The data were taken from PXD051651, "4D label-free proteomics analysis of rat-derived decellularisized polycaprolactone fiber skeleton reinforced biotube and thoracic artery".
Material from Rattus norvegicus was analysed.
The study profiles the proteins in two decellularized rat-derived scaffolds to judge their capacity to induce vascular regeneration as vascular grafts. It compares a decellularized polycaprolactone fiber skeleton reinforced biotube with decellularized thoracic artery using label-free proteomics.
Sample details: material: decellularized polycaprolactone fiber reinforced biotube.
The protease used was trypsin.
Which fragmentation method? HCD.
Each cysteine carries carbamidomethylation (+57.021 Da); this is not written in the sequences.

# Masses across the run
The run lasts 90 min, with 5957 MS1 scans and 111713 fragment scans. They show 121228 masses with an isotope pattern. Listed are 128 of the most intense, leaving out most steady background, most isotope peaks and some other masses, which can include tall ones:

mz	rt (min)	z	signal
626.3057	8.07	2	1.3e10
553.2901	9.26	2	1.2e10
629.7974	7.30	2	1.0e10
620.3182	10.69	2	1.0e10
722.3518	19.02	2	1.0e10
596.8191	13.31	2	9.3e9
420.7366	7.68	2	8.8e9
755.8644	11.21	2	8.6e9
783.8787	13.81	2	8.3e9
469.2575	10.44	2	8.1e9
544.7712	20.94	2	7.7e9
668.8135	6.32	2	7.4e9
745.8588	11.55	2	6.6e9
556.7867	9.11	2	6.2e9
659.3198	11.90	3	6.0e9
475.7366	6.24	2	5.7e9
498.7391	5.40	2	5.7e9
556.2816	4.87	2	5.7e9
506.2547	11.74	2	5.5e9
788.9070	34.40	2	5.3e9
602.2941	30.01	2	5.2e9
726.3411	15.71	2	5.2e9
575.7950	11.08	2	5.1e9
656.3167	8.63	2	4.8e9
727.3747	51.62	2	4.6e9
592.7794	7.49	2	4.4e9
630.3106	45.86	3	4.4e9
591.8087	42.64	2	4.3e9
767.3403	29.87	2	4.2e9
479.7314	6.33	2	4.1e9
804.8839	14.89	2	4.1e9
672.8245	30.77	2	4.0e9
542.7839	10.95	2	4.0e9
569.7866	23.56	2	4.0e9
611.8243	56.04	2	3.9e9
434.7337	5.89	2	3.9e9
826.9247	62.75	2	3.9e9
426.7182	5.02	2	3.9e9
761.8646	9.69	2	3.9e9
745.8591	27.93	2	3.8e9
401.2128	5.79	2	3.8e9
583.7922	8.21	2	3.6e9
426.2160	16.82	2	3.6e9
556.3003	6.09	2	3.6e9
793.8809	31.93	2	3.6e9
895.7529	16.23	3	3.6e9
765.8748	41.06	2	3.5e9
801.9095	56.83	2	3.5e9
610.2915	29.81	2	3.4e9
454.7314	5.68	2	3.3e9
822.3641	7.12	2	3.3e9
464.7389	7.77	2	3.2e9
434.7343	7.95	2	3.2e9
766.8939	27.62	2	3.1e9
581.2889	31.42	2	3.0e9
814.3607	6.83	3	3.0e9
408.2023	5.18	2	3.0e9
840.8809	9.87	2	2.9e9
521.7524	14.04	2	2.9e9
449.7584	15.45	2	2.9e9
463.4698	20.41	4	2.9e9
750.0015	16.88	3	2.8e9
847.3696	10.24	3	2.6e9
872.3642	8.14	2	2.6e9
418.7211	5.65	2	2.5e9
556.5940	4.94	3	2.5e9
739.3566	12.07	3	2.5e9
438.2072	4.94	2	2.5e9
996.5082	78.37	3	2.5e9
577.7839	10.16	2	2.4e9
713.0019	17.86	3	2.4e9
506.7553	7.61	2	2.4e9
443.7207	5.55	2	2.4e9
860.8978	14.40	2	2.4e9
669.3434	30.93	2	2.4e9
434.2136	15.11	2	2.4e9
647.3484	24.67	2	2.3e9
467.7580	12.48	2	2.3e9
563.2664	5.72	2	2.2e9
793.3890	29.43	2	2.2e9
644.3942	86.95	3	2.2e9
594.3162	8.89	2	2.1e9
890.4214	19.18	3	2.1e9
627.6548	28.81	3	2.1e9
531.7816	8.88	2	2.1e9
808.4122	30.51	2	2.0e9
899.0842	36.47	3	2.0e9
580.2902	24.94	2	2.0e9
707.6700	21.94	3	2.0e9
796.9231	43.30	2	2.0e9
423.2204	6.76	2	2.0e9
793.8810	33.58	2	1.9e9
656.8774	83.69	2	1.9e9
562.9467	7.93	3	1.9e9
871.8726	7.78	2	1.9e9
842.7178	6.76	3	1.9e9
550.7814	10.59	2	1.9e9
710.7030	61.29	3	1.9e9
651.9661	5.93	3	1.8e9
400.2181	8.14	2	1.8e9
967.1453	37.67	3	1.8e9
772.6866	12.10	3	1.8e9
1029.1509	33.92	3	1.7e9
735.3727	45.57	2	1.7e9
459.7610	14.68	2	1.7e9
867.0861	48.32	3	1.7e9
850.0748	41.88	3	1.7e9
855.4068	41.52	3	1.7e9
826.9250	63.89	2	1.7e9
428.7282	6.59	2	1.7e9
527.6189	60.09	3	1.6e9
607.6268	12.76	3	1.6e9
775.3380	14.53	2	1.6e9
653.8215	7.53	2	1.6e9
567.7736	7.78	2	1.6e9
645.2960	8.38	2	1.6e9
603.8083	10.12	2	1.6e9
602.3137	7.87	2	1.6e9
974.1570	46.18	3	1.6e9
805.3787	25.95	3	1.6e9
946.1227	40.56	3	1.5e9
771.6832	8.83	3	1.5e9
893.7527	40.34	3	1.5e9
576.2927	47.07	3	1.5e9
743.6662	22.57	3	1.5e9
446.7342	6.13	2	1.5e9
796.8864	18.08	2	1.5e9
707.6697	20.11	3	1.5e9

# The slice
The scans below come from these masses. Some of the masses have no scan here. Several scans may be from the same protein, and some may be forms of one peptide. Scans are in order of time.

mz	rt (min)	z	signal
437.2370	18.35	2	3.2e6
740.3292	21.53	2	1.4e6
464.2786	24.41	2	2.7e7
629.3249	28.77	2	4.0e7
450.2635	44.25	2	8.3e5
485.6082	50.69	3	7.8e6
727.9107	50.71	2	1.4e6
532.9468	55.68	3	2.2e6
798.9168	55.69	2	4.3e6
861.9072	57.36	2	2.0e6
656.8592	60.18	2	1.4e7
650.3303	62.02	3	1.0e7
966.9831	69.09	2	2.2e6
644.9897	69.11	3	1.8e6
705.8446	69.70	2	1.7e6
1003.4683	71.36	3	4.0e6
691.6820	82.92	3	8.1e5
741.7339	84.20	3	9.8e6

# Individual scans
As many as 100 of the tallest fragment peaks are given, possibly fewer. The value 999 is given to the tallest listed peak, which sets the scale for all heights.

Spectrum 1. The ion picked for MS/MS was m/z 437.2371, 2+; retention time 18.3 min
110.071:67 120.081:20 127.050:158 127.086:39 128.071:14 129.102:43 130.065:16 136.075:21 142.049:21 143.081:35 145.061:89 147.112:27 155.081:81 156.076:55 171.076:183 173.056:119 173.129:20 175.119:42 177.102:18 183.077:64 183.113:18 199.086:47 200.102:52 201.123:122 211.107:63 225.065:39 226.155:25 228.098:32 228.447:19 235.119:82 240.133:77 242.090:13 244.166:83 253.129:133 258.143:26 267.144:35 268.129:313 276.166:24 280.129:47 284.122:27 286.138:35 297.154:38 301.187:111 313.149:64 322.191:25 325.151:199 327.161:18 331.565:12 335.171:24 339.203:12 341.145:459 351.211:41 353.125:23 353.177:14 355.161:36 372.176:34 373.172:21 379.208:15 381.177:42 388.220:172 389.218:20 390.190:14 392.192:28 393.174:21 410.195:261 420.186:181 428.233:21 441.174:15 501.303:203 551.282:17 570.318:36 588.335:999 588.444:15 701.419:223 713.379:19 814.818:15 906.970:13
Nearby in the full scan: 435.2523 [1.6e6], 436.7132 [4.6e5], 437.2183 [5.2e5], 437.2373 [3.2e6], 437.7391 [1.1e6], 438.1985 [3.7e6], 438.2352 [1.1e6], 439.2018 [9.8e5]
Ion assignments: 147.112 -> y1+ | 244.166 -> y2+ | 301.187 -> y3+ | 388.220 -> y4+ | 501.303 -> y5+ | 588.335 -> y6+ | 701.419 -> y7+ | 351.211 -> y7++ | 173.056 -> b2+ | 286.138 -> b3+ | 373.172 -> b4+ | 129.102 -> y1-H2O+ | 226.155 -> y2-H2O+ | 268.129 -> b3-H2O+ | 355.161 -> b4-H2O+ | 145.061 -> a2+ | 258.143 -> a3+ | 428.233 -> p-H2O++ | 127.086 -> int. GP-CO | 155.081 -> int. GP | 173.129 -> int. IS-CO | 183.113 -> int. IS-H2O | 201.123 -> int. IS
Leading candidate: GDISLSGPK [0.99]
From: AHNAK nucleoprotein (Ahnak, A0ABK0LFP9)

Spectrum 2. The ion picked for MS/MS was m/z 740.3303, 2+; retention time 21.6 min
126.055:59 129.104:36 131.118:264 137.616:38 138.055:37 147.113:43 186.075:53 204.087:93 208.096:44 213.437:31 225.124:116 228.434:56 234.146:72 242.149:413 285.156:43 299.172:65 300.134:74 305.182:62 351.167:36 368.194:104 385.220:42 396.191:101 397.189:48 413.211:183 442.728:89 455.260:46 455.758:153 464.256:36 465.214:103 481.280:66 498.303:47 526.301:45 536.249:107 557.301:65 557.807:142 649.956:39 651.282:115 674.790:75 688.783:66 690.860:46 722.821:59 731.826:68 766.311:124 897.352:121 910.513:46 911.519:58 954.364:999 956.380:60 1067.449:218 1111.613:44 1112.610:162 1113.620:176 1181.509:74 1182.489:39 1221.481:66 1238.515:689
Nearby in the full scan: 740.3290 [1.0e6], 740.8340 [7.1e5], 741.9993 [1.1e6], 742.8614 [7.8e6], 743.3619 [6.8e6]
Ion assignments: 147.113 -> y1+ | 234.146 -> y2+ | 305.182 -> y3+ | 465.214 -> y4+ | 536.249 -> y5+ | 651.282 -> y6+ | 766.311 -> y7+ | 897.352 -> y8+ | 954.364 -> y9+ | 1067.449 -> y10+ | 1181.509 -> y11+ | 1238.515 -> y12+ | 242.149 -> b2+ | 299.172 -> b3+ | 413.211 -> b4+ | 526.301 -> b5+ | 129.104 -> y1-H2O+ | 1221.481 -> y12-NH3+ | 674.790 -> y13-H2O++ | 225.124 -> b2-NH3+ | 396.191 -> b4-NH3+ | 385.220 -> a4+ | 498.303 -> a5+ | 731.826 -> p-NH3++ | 285.156 -> int. GNI
Leading candidate: LQGNIGMDDACASK [0.99]
From: AHNAK nucleoprotein (Ahnak, A0ABK0LFP9)

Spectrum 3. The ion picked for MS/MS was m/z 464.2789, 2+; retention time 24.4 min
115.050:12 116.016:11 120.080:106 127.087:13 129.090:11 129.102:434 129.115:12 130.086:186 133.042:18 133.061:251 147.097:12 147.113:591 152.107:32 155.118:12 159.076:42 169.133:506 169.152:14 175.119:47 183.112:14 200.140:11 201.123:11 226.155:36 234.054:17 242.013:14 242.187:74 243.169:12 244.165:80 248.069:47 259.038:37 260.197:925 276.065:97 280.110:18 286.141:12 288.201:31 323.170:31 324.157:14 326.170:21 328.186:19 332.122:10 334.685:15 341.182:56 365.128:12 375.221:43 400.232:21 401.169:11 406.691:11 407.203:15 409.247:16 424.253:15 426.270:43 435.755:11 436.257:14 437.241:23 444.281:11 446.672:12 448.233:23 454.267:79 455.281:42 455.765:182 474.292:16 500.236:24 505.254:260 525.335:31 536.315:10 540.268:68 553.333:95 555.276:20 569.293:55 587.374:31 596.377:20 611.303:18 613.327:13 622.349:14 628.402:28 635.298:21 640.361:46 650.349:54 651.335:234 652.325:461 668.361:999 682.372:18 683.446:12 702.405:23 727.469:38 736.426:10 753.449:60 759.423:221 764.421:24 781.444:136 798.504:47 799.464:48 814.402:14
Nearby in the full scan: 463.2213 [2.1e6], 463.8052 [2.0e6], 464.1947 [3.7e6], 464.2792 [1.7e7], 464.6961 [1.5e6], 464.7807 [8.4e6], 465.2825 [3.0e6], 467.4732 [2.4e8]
Ion assignments: 147.113 -> y1+ | 260.197 -> y2+ | 375.221 -> y3+ | 474.292 -> y4+ | 400.232 -> y7++ | 454.267 -> b4+ | 553.333 -> b5+ | 668.361 -> b6+ | 334.685 -> b6++ | 781.444 -> b7+ | 129.102 -> y1-H2O+ | 130.086 -> y1-NH3+ | 242.187 -> y2-H2O+ | 243.169 -> y2-NH3+ | 682.372 -> y6-H2O+ | 436.257 -> b4-H2O+ | 437.241 -> b4-NH3+ | 650.349 -> b6-H2O+ | 651.335 -> b6-NH3+ | 326.170 -> b6-NH3++ | 764.421 -> b7-NH3+ | 426.270 -> a4+ | 753.449 -> a7+ | 455.765 -> p-NH3++ | 328.186 -> int. VDI
Leading candidate: KVPEVDIK [0.98]
From: AHNAK nucleoprotein (Ahnak, A0ABK0LFP9)

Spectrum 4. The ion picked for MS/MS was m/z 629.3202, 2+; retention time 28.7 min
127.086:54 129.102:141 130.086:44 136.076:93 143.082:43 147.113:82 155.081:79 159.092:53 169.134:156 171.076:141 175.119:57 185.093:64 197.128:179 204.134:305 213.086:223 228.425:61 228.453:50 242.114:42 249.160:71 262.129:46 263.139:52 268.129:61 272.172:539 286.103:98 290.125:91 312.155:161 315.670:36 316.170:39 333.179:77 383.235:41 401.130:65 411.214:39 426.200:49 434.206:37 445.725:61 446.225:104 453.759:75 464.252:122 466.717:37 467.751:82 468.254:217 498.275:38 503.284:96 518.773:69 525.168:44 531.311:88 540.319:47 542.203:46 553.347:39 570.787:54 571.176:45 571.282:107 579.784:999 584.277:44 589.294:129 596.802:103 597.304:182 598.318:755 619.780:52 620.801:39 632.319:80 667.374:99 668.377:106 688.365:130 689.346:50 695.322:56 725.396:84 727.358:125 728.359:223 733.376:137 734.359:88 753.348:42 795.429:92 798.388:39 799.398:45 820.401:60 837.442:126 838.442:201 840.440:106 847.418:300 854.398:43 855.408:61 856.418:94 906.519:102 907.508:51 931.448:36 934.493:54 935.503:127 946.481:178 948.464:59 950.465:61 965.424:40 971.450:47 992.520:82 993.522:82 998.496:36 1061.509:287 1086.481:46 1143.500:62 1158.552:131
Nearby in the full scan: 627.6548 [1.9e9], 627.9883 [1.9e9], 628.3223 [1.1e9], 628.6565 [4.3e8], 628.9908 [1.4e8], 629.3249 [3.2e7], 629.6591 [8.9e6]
Ion assignments: 147.113 -> y1+ | 204.134 -> y2+ | 333.179 -> y3+ | 503.284 -> y5+ | 632.319 -> y6+ | 733.376 -> y7+ | 847.418 -> y8+ | 946.481 -> y9+ | 1061.509 -> y10+ | 1158.552 -> y11+ | 579.784 -> y11++ | 197.128 -> b2+ | 312.155 -> b3+ | 129.102 -> y1-H2O+ | 130.086 -> y1-NH3+ | 570.787 -> y11-H2O++ | 169.134 -> a2+ | 620.801 -> p-NH3++ | 426.200 -> int. PDVN
Leading candidate: VPDVNTEGLEGK [0.99]
From: AHNAK nucleoprotein (Ahnak, A0ABK0LFP9)

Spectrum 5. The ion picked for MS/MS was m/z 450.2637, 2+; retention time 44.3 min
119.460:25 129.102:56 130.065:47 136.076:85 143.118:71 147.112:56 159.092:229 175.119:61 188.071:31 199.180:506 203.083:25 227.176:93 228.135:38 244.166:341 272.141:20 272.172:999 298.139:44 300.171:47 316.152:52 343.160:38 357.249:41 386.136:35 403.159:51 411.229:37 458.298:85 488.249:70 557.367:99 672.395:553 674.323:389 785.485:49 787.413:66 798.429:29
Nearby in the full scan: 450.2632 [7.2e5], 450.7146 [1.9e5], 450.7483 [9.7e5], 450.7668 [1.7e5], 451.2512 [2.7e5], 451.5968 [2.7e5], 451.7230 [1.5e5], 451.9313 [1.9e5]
Ion assignments: 147.112 -> y1+ | 244.166 -> y2+ | 357.249 -> y3+ | 458.298 -> y4+ | 557.367 -> y5+ | 672.395 -> y6+ | 785.485 -> y7+ | 228.135 -> b3+ | 343.160 -> b4+ | 129.102 -> y1-H2O+ | 298.139 -> int. DVT-H2O | 316.152 -> int. DVT
Leading candidate: GGIDVTLPK [0.99]
From: AHNAK nucleoprotein (Ahnak, A0ABK0LFP9)

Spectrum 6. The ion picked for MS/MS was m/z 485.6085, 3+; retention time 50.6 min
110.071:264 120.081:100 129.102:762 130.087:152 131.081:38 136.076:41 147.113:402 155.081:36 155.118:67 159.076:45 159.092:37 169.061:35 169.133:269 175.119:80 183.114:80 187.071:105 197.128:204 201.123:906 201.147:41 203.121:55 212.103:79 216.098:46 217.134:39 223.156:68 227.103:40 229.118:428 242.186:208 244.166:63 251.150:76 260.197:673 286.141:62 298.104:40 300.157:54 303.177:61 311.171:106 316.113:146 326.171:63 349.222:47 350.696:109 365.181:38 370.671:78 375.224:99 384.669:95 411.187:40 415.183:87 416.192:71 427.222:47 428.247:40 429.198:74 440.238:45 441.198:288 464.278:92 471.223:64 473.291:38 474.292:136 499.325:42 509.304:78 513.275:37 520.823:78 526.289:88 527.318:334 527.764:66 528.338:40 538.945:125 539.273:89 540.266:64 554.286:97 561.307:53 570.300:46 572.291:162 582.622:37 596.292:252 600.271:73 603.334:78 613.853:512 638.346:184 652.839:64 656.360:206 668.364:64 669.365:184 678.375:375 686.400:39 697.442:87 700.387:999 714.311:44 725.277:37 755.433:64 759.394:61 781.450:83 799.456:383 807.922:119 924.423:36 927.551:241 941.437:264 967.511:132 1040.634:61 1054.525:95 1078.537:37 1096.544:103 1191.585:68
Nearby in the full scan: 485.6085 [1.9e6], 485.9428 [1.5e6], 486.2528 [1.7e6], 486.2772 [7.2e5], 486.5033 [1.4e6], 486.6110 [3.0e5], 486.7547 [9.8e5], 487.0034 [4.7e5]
Relative to scan 3, this peptide measures about 527.26 Da heavier. Recurring here: that scan's y1+, y2+, y3+ and y4+.
Ion assignments: 147.113 -> y1+ | 260.197 -> y2+ | 375.224 -> y3+ | 474.292 -> y4+ | 603.334 -> y5+ | 700.387 -> y6+ | 350.696 -> y6++ | 799.456 -> y7+ | 927.551 -> y8+ | 464.278 -> y8++ | 1040.634 -> y9+ | 520.823 -> y9++ | 613.853 -> y11++ | 678.375 -> y12++ | 229.118 -> b2+ | 286.141 -> b3+ | 415.183 -> b4+ | 656.360 -> b6+ | 755.433 -> b7+ | 129.102 -> y1-H2O+ | 130.087 -> y1-NH3+ | 242.186 -> y2-H2O+ | 781.450 -> y7-H2O+ | 669.365 -> y12-H2O++ | 638.346 -> b6-H2O+ | 201.123 -> a2+ | 159.076 -> int. EG-CO | 169.061 -> int. EG-H2O | 169.133 -> int. VP-CO | 187.071 -> int. EG | 197.128 -> int. VP | 227.103 -> int. PE | 298.104 -> int. EGE-H2O | 300.157 -> int. GEI | 316.113 -> int. EGE | 326.171 -> int. VPE | 428.247 -> int. GEIK | 429.198 -> int. EGEI | 441.198 -> int. PEVD | 554.286 -> int. PEVDI
Leading candidate: VEGEIKVPEVDIK [0.99]
From: AHNAK nucleoprotein (Ahnak, A0ABK0LFP9)

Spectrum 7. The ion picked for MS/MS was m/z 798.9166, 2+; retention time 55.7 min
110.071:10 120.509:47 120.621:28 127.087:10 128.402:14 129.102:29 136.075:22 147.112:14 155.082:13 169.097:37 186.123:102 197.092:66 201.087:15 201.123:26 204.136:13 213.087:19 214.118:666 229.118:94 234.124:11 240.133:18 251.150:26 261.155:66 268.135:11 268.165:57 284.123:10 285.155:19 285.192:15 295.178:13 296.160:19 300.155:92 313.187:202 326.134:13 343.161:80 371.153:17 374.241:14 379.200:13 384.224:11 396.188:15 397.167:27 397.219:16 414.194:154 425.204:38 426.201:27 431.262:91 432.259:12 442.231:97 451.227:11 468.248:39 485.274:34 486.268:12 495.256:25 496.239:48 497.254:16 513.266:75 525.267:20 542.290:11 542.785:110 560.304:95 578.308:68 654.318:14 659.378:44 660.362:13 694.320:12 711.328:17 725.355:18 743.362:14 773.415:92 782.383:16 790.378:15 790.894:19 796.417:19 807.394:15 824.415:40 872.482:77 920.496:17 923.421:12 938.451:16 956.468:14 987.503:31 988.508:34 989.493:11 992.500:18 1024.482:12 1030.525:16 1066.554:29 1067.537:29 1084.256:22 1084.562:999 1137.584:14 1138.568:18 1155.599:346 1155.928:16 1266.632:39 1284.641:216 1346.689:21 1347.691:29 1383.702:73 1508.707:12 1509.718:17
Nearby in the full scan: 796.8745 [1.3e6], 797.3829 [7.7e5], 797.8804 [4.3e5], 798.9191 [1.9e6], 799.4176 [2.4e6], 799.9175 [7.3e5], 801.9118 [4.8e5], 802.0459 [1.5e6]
Ion assignments: 147.112 -> y1+ | 204.136 -> y2+ | 261.155 -> y3+ | 374.241 -> y4+ | 431.262 -> y5+ | 560.304 -> y6+ | 659.378 -> y7+ | 773.415 -> y8+ | 872.482 -> y9+ | 987.503 -> y10+ | 1084.562 -> y11+ | 542.785 -> y11++ | 1155.599 -> y12+ | 578.308 -> y12++ | 1284.641 -> y13+ | 1383.702 -> y14+ | 214.118 -> b2+ | 313.187 -> b3+ | 442.231 -> b4+ | 513.266 -> b5+ | 824.415 -> b8+ | 938.451 -> b9+ | 129.102 -> y1-H2O+ | 542.290 -> y6-H2O+ | 1066.554 -> y11-H2O+ | 1067.537 -> y11-NH3+ | 1137.584 -> y12-H2O+ | 1138.568 -> y12-NH3+ | 1266.632 -> y13-H2O+ | 197.092 -> b2-NH3+ | 295.178 -> b3-H2O+ | 296.160 -> b3-NH3+ | 425.204 -> b4-NH3+ | 495.256 -> b5-H2O+ | 496.239 -> b5-NH3+ | 807.394 -> b8-NH3+ | 186.123 -> a2+ | 285.192 -> a3+ | 485.274 -> a5+ | 796.417 -> a8+ | 169.097 -> int. AP | 201.087 -> int. EA | 201.123 -> int. VE-CO | 213.087 -> int. PD | 229.118 -> int. VE | 284.123 -> int. APD | 285.155 -> int. GLGG | 300.155 -> int. VEA | 343.161 -> int. NVE | 426.201 -> int. PDVN | 525.267 -> int. PDVNV | 988.508 -> y10+ isotope
Leading candidate: VNVEAPDVNVEGLGGK [0.99]
From: AHNAK nucleoprotein (Ahnak, A0ABK0LFP9)

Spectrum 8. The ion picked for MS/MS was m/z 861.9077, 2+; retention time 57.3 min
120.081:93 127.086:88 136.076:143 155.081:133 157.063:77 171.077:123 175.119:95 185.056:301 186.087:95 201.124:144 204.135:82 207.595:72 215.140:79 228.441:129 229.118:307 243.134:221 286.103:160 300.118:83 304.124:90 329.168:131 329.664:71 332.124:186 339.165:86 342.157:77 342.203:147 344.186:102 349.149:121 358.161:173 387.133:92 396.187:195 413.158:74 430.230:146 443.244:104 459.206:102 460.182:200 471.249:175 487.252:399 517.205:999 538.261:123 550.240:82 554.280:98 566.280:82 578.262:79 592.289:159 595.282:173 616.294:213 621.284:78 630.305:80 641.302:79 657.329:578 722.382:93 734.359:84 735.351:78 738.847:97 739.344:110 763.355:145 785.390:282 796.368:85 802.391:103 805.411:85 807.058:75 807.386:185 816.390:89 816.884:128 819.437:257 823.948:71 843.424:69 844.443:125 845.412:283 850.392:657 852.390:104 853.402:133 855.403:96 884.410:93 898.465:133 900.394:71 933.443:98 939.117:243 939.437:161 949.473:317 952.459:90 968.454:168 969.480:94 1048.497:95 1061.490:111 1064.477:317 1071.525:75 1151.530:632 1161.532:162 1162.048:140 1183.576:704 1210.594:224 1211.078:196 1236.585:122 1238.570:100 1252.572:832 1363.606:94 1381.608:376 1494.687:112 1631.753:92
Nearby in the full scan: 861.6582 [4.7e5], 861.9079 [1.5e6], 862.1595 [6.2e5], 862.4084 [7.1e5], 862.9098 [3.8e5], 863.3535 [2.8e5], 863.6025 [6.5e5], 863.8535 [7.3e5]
Ion assignments: 204.135 -> y2+ | 430.230 -> y4+ | 487.252 -> y5+ | 616.294 -> y6+ | 763.355 -> y7+ | 850.392 -> y8+ | 949.473 -> y9+ | 1064.477 -> y10+ | 1151.530 -> y11+ | 1252.572 -> y12+ | 1381.608 -> y13+ | 1494.687 -> y14+ | 229.118 -> b2+ | 342.203 -> b3+ | 471.249 -> b4+ | 1236.585 -> b11+ | 1363.606 -> y13-H2O+ | 738.847 -> y14-H2O++ | 739.344 -> y14-NH3++ | 796.368 -> y15-H2O++ | 554.280 -> b5-H2O+ | 641.302 -> b6-H2O+ | 855.403 -> b8-H2O+ | 201.124 -> a2+ | 853.402 -> p-NH3++ | 358.161 -> int. DIE | 459.206 -> int. DIET | 120.081 -> imm F
Leading candidate: LDIETSDVSFEGPEGK [0.99]
From: AHNAK nucleoprotein (Ahnak, A0ABK0LFP9)

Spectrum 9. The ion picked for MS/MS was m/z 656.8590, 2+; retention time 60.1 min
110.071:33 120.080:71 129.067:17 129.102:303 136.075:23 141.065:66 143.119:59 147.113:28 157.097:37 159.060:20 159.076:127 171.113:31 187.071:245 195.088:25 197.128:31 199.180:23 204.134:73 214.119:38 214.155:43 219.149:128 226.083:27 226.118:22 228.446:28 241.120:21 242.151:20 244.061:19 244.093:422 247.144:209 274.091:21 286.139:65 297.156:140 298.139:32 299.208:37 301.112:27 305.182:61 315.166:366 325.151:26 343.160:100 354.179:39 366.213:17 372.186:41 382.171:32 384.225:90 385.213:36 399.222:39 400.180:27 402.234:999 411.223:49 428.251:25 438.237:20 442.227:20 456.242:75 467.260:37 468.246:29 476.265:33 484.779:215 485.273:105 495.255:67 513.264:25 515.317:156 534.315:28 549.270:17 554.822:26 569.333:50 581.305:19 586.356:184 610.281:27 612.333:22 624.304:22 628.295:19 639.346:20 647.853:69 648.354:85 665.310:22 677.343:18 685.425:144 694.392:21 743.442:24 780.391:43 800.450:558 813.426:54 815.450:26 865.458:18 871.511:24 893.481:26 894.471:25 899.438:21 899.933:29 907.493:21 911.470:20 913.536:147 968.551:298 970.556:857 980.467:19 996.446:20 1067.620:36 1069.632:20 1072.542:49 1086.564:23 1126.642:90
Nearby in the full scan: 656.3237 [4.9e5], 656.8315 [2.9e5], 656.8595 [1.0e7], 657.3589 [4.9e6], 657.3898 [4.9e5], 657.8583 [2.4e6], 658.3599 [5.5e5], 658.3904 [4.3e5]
Ion assignments: 147.113 -> y1+ | 204.134 -> y2+ | 305.182 -> y3+ | 402.234 -> y4+ | 515.317 -> y5+ | 586.356 -> y6+ | 685.425 -> y7+ | 800.450 -> y8+ | 913.536 -> y9+ | 970.556 -> y10+ | 1069.632 -> y11+ | 1126.642 -> y12+ | 187.071 -> b2+ | 244.093 -> b3+ | 343.160 -> b4+ | 400.180 -> b5+ | 513.264 -> b6+ | 628.295 -> b7+ | 911.470 -> b10+ | 129.102 -> y1-H2O+ | 384.225 -> y4-H2O+ | 385.213 -> y4-NH3+ | 569.333 -> y6-NH3+ | 554.822 -> y12-H2O++ | 226.083 -> b3-H2O+ | 325.151 -> b4-H2O+ | 382.171 -> b5-H2O+ | 495.255 -> b6-H2O+ | 610.281 -> b7-H2O+ | 780.391 -> b9-H2O+ | 893.481 -> b10-H2O+ | 159.076 -> a2+ | 315.166 -> a4+ | 372.186 -> a5+ | 485.273 -> a6+ | 647.853 -> p-H2O++ | 648.354 -> p-NH3++ | 143.119 -> int. GI-CO | 157.097 -> int. GV | 171.113 -> int. GI | 214.119 -> int. GVG | 286.139 -> int. EGV | 399.222 -> int. IDVA
Leading candidate: GEGVGIDVALPTGK [0.99]
From: AHNAK nucleoprotein (Ahnak, A0ABK0LFP9)

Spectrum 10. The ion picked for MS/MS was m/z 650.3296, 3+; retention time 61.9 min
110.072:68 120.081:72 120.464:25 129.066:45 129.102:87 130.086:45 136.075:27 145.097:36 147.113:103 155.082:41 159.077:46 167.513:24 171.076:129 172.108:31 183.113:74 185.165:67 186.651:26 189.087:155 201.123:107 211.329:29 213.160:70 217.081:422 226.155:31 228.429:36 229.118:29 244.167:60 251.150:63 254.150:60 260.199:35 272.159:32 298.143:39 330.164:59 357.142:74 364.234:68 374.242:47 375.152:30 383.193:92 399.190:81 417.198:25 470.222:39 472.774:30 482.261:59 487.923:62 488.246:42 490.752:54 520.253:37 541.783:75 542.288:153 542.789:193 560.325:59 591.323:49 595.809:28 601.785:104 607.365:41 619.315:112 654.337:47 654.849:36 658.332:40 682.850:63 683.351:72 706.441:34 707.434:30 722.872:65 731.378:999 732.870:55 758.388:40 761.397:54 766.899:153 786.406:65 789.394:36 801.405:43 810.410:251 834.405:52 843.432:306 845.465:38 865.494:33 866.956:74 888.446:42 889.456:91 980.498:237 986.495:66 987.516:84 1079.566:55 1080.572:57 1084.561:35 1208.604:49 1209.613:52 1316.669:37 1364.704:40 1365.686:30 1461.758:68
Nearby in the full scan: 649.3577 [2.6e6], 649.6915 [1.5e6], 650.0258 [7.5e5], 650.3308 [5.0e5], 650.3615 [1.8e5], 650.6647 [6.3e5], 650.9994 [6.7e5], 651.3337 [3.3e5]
Ion assignments: 147.113 -> y1+ | 260.199 -> y2+ | 374.242 -> y3+ | 560.325 -> y4+ | 786.406 -> y6+ | 843.432 -> y7+ | 980.498 -> y8+ | 490.752 -> y8++ | 1079.566 -> y9+ | 1208.604 -> y10+ | 654.337 -> y11++ | 1364.704 -> y12+ | 682.850 -> y12++ | 1461.758 -> y13+ | 731.378 -> y13++ | 766.899 -> y14++ | 810.410 -> y15++ | 866.956 -> y16++ | 217.081 -> b2+ | 330.164 -> b3+ | 417.198 -> b4+ | 129.102 -> y1-H2O+ | 130.086 -> y1-NH3+ | 595.809 -> y10-H2O++ | 722.872 -> y13-NH3++ | 758.388 -> y14-NH3++ | 801.405 -> y15-H2O++ | 399.190 -> b4-H2O+ | 470.222 -> b5-H2O+ | 189.087 -> a2+ | 155.082 -> int. PG | 159.077 -> int. SA | 183.113 -> int. IS-H2O | 201.123 -> int. IS | 229.118 -> int. DI | 254.150 -> int. PGV | 272.159 -> int. ISA | 383.193 -> int. PGVE | 482.261 -> int. PGVEV | 110.072 -> imm H | 683.351 -> y12++ isotope | 1080.572 -> y9+ isotope | 1209.613 -> y10+ isotope
Leading candidate: TDISAPGVEVHGPEWNLK [0.99]
From: AHNAK nucleoprotein (Ahnak, A0ABK0LFP9)

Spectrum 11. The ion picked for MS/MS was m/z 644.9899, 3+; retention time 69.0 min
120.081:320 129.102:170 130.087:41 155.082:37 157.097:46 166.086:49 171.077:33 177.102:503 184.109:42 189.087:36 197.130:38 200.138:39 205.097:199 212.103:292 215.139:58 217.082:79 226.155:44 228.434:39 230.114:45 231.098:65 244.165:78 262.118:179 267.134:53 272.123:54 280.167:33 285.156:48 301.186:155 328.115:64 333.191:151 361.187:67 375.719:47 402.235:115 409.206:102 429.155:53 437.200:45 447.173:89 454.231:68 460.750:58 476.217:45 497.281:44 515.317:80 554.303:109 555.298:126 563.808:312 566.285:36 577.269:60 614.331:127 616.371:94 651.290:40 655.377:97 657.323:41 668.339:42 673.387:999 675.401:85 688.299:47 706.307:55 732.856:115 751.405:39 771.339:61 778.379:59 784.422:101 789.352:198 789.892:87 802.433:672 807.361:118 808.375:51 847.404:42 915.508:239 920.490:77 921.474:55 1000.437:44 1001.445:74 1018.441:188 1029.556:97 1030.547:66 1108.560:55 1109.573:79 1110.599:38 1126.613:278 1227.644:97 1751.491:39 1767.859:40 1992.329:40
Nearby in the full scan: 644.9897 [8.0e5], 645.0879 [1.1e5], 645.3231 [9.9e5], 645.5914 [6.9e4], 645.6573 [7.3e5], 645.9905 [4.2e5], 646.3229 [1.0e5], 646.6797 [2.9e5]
Ion assignments: 244.165 -> y2+ | 301.186 -> y3+ | 402.235 -> y4+ | 515.317 -> y5+ | 616.371 -> y6+ | 673.387 -> y7+ | 802.433 -> y8+ | 915.508 -> y9+ | 1029.556 -> y10+ | 1126.613 -> y11+ | 563.808 -> y11++ | 1227.644 -> y12+ | 614.331 -> y12++ | 205.097 -> b2+ | 262.118 -> b3+ | 361.187 -> b4+ | 476.217 -> b5+ | 577.269 -> b6+ | 706.307 -> b7+ | 807.361 -> b8+ | 1018.441 -> b10+ | 129.102 -> y1-H2O+ | 130.087 -> y1-NH3+ | 226.155 -> y2-H2O+ | 655.377 -> y7-H2O+ | 784.422 -> y8-H2O+ | 1109.573 -> y11-NH3+ | 555.298 -> y11-NH3++ | 778.379 -> y15-NH3++ | 688.299 -> b7-H2O+ | 789.352 -> b8-H2O+ | 1000.437 -> b10-H2O+ | 177.102 -> a2+ | 333.191 -> a4+ | 155.082 -> int. GP | 157.097 -> int. GV | 184.109 -> int. PN-CO | 189.087 -> int. DT-CO | 197.130 -> int. TL-H2O | 212.103 -> int. PN | 215.139 -> int. TL | 217.082 -> int. DT | 231.098 -> int. TE | 272.123 -> int. GVD | 447.173 -> int. DTET | 454.231 -> int. PNLE | 120.081 -> imm F
Leading candidate: GFGVDTETPNLEGTLTGPK [0.99]
From: AHNAK nucleoprotein (Ahnak, A0ABK0LFP9)

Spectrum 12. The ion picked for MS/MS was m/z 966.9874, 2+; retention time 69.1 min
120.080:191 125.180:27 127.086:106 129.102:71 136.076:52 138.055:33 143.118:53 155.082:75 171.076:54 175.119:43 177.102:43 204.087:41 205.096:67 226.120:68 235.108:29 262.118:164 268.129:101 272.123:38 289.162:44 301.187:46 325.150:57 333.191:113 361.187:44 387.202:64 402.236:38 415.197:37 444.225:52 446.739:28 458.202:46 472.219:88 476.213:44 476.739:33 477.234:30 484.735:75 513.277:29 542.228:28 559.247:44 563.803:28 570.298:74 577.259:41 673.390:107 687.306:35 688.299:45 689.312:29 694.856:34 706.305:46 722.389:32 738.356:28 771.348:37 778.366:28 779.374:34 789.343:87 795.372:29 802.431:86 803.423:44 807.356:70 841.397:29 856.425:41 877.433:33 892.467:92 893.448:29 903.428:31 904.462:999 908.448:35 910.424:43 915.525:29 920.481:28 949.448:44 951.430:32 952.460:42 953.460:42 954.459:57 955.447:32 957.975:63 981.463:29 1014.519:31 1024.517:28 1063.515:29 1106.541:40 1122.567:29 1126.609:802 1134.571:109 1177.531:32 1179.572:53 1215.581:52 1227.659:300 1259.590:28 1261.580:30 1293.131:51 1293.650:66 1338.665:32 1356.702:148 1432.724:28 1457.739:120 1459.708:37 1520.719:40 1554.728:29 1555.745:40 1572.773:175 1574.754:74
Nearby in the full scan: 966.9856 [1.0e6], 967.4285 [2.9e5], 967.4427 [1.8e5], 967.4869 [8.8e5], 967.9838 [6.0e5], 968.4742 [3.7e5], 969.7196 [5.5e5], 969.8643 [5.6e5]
The same neutral mass as scan 11, at another charge and at about the same time. The peaks in common include that scan's y3+, y4+, y7+, y8+, y9+, y11+, y11++ and y12+.
Ion assignments: 301.187 -> y3+ | 402.236 -> y4+ | 673.390 -> y7+ | 802.431 -> y8+ | 915.525 -> y9+ | 1126.609 -> y11+ | 563.803 -> y11++ | 1227.659 -> y12+ | 1356.702 -> y13+ | 1457.739 -> y14+ | 1572.773 -> y15+ | 205.096 -> b2+ | 262.118 -> b3+ | 361.187 -> b4+ | 476.213 -> b5+ | 577.259 -> b6+ | 706.305 -> b7+ | 807.356 -> b8+ | 129.102 -> y1-H2O+ | 1555.745 -> y15-NH3+ | 856.425 -> y17-NH3++ | 458.202 -> b5-H2O+ | 559.247 -> b6-H2O+ | 688.299 -> b7-H2O+ | 789.343 -> b8-H2O+ | 177.102 -> a2+ | 333.191 -> a4+ | 957.975 -> p-H2O++ | 127.086 -> int. GP-CO | 155.082 -> int. GP | 272.123 -> int. GVD | 120.080 -> imm F
Leading candidate: GFGVDTETPNLEGTLTGPK [0.90]
From: AHNAK nucleoprotein (Ahnak, A0ABK0LFP9)

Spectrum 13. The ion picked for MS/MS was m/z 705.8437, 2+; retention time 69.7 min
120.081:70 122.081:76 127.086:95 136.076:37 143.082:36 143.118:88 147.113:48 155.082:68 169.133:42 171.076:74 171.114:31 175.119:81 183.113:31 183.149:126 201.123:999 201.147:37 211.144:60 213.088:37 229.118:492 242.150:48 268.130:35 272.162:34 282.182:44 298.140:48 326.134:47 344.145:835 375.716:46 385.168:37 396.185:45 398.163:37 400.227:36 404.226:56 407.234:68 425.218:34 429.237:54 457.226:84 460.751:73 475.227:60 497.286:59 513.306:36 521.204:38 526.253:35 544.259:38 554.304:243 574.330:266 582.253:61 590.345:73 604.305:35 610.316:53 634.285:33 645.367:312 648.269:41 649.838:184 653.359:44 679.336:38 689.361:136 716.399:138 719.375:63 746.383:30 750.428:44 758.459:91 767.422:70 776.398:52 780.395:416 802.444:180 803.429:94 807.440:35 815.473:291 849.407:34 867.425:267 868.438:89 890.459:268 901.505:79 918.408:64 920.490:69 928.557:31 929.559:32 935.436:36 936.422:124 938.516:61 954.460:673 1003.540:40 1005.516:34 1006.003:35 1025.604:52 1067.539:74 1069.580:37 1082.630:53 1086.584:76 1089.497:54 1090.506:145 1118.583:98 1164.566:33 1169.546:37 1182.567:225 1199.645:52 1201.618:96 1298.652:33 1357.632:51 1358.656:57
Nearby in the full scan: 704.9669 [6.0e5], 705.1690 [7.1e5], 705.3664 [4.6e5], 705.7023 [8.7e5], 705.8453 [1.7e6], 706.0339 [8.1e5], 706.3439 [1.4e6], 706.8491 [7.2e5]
Ion assignments: 147.113 -> y1+ | 407.234 -> y3+ | 554.304 -> y4+ | 780.395 -> y6+ | 867.425 -> y7+ | 954.460 -> y8+ | 1067.539 -> y9+ | 1182.567 -> y10+ | 229.118 -> b2+ | 344.145 -> b3+ | 457.226 -> b4+ | 544.259 -> b5+ | 716.399 -> y6-CH4SO+ | 803.429 -> y7-CH4SO+ | 849.407 -> y7-H2O+ | 425.218 -> y7-H2O++ | 890.459 -> y8-CH4SO+ | 1003.540 -> y9-CH4SO+ | 1164.566 -> y10-H2O+ | 326.134 -> b3-H2O+ | 526.253 -> b5-H2O+ | 201.123 -> a2+ | 429.237 -> a4+ | 521.204 -> int. PEFM(ox) | 120.081 -> imm F
Leading candidate: DIDISSPEFM(ox)IK [0.99]
From: AHNAK nucleoprotein (Ahnak, A0ABK0LFP9)

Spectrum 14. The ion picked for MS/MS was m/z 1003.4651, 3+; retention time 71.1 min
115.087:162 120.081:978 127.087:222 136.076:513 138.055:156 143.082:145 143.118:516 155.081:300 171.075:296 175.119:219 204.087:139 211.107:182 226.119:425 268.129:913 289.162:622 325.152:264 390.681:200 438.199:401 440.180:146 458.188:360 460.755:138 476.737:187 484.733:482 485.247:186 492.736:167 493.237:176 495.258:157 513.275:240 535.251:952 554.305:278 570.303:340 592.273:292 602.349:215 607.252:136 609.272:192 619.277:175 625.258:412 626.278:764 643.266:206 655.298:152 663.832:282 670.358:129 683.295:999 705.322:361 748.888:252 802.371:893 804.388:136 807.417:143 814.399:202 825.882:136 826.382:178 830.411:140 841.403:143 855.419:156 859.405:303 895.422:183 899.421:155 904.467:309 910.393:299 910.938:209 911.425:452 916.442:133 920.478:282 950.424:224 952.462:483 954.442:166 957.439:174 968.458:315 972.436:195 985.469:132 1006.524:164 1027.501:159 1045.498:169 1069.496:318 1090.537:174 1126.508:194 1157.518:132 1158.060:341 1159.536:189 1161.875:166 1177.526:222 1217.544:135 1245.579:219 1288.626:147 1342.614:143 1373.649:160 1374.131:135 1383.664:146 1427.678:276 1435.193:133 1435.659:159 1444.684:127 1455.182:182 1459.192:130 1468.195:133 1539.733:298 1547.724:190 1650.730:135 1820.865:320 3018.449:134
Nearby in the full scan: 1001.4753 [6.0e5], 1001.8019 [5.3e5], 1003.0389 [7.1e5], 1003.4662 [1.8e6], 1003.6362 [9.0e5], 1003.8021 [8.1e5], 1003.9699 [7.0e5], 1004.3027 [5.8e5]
Ion assignments: no ion series assigned
Leading candidate: no reliable match

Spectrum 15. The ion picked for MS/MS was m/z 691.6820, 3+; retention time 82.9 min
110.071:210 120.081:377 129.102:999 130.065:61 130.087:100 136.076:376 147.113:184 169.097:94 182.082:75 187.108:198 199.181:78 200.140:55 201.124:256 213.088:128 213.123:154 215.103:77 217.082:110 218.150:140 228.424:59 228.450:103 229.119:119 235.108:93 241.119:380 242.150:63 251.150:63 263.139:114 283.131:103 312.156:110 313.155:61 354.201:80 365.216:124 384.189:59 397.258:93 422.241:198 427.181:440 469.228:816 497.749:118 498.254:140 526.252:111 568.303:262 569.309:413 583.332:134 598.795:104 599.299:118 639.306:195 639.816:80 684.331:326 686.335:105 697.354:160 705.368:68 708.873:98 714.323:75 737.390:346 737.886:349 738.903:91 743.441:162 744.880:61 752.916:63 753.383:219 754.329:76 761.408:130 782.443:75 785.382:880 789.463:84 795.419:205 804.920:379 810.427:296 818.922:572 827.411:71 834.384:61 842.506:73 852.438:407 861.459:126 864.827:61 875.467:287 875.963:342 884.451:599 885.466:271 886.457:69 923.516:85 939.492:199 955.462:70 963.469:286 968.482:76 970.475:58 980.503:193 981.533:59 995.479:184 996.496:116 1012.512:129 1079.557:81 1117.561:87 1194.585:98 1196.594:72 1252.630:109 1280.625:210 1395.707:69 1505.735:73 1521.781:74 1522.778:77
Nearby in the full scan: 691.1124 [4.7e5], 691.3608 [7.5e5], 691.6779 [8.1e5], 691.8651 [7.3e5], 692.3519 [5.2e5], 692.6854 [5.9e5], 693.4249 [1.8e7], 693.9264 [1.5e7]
Ion assignments: 147.113 -> y1+ | 397.258 -> y3+ | 583.332 -> y4+ | 795.419 -> y6+ | 852.438 -> y7+ | 980.503 -> y8+ | 1079.557 -> y9+ | 1194.585 -> y10+ | 1505.735 -> y13+ | 753.383 -> y13++ | 241.119 -> b2+ | 354.201 -> b3+ | 469.228 -> b4+ | 568.303 -> b5+ | 129.102 -> y1-H2O+ | 130.087 -> y1-NH3+ | 963.469 -> y8-NH3+ | 955.462 -> b17-NH3++ | 213.123 -> a2+ | 312.156 -> int. DVP | 427.181 -> int. DVPD | 526.252 -> int. PDVDV | 110.071 -> imm H
Leading candidate: (+26)-VDIDVPDVDVQGPDWHLK [0.90]
From: AHNAK nucleoprotein (Ahnak, A0ABK0LFP9)

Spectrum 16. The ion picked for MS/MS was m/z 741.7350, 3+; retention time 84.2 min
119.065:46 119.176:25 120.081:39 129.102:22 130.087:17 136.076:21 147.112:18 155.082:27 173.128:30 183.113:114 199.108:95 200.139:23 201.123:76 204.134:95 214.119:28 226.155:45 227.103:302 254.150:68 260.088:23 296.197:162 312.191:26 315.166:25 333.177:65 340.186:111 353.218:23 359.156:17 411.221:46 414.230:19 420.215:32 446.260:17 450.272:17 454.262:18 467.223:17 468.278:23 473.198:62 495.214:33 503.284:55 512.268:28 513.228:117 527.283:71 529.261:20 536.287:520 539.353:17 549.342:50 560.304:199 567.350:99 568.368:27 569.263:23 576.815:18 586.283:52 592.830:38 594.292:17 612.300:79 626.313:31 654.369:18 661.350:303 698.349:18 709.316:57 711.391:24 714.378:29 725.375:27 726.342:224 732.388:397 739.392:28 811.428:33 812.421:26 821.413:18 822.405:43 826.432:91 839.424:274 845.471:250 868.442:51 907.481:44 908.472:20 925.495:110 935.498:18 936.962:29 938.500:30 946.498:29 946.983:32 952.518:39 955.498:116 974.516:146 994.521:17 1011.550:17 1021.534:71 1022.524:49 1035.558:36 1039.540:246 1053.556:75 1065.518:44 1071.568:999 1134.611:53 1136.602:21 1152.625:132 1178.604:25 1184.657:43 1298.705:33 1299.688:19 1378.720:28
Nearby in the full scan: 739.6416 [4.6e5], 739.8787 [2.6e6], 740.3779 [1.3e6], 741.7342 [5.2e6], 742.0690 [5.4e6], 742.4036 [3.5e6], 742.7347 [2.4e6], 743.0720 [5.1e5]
Ion assignments: 147.112 -> y1+ | 204.134 -> y2+ | 333.177 -> y3+ | 446.260 -> y4+ | 503.284 -> y5+ | 560.304 -> y6+ | 661.350 -> y7+ | 732.388 -> y8+ | 845.471 -> y9+ | 974.516 -> y10+ | 1071.568 -> y11+ | 536.287 -> y11++ | 1184.657 -> y12+ | 592.830 -> y12++ | 1298.705 -> y13+ | 955.498 -> y20++ | 201.123 -> b2+ | 468.278 -> b5+ | 567.350 -> b6+ | 826.432 -> b9+ | 925.495 -> b10+ | 1039.540 -> b11+ | 1152.625 -> b12+ | 1378.720 -> b14+ | 129.102 -> y1-H2O+ | 130.087 -> y1-NH3+ | 315.166 -> y3-H2O+ | 714.378 -> y8-H2O+ | 1053.556 -> y11-H2O+ | 527.283 -> y11-H2O++ | 946.498 -> y20-H2O++ | 946.983 -> y20-NH3++ | 183.113 -> b2-H2O+ | 296.197 -> b3-H2O+ | 450.272 -> b5-H2O+ | 549.342 -> b6-H2O+ | 907.481 -> b10-H2O+ | 1021.534 -> b11-H2O+ | 1022.524 -> b11-NH3+ | 1134.611 -> b12-H2O+ | 173.128 -> a2+ | 539.353 -> a6+ | 1011.550 -> a11+ | 155.082 -> int. PG | 199.108 -> int. PE-CO | 214.119 -> int. VN | 227.103 -> int. PE | 254.150 -> int. PGV | 260.088 -> int. SGD | 312.191 -> int. TLP | 340.186 -> int. LPE | 359.156 -> int. VSGD | 411.221 -> int. PEIA | 512.268 -> int. PEIAT | 513.228 -> int. PGVSGD
Leading candidate: VTLPGVSGDVNLPEIATGGLEGK [0.99]
From: AHNAK nucleoprotein (Ahnak, A0ABK0LFP9)

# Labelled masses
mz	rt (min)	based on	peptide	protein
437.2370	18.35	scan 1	GDISLSGPK	Ahnak
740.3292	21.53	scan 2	LQGNIGMDDACASK	Ahnak
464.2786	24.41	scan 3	KVPEVDIK	Ahnak
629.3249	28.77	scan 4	VPDVNTEGLEGK	Ahnak
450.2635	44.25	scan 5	GGIDVTLPK	Ahnak
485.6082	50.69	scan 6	VEGEIKVPEVDIK	Ahnak
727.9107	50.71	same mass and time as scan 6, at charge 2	VEGEIKVPEVDIK	Ahnak
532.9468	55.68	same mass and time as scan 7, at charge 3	VNVEAPDVNVEGLGGK	Ahnak
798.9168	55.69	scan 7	VNVEAPDVNVEGLGGK	Ahnak
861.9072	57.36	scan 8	LDIETSDVSFEGPEGK	Ahnak
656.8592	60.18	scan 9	GEGVGIDVALPTGK	Ahnak
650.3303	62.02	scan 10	TDISAPGVEVHGPEWNLK	Ahnak
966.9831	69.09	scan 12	GFGVDTETPNLEGTLTGPK	Ahnak
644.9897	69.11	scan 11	GFGVDTETPNLEGTLTGPK	Ahnak
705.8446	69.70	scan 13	DIDISSPEFM(ox)IK	Ahnak
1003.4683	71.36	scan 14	unlabelled	-
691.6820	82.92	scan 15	(+26)-VDIDVPDVDVQGPDWHLK	Ahnak
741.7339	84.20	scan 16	VTLPGVSGDVNLPEIATGGLEGK	Ahnak

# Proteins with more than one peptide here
- Scans 1, 2, 3, 4, 5, 6, 7, 8, 9, 10, 11, 12, 13, 15 and 16: 14 peptides of AHNAK nucleoprotein (Ahnak, A0ABK0LFP9). These scans cover residues 208-219, 432-445, 483-519, 575-593, 622-630, 647-664, 687-711, 947-958, 1185-1200, 1371-1383 and 1387-1404 of its 5678 residues.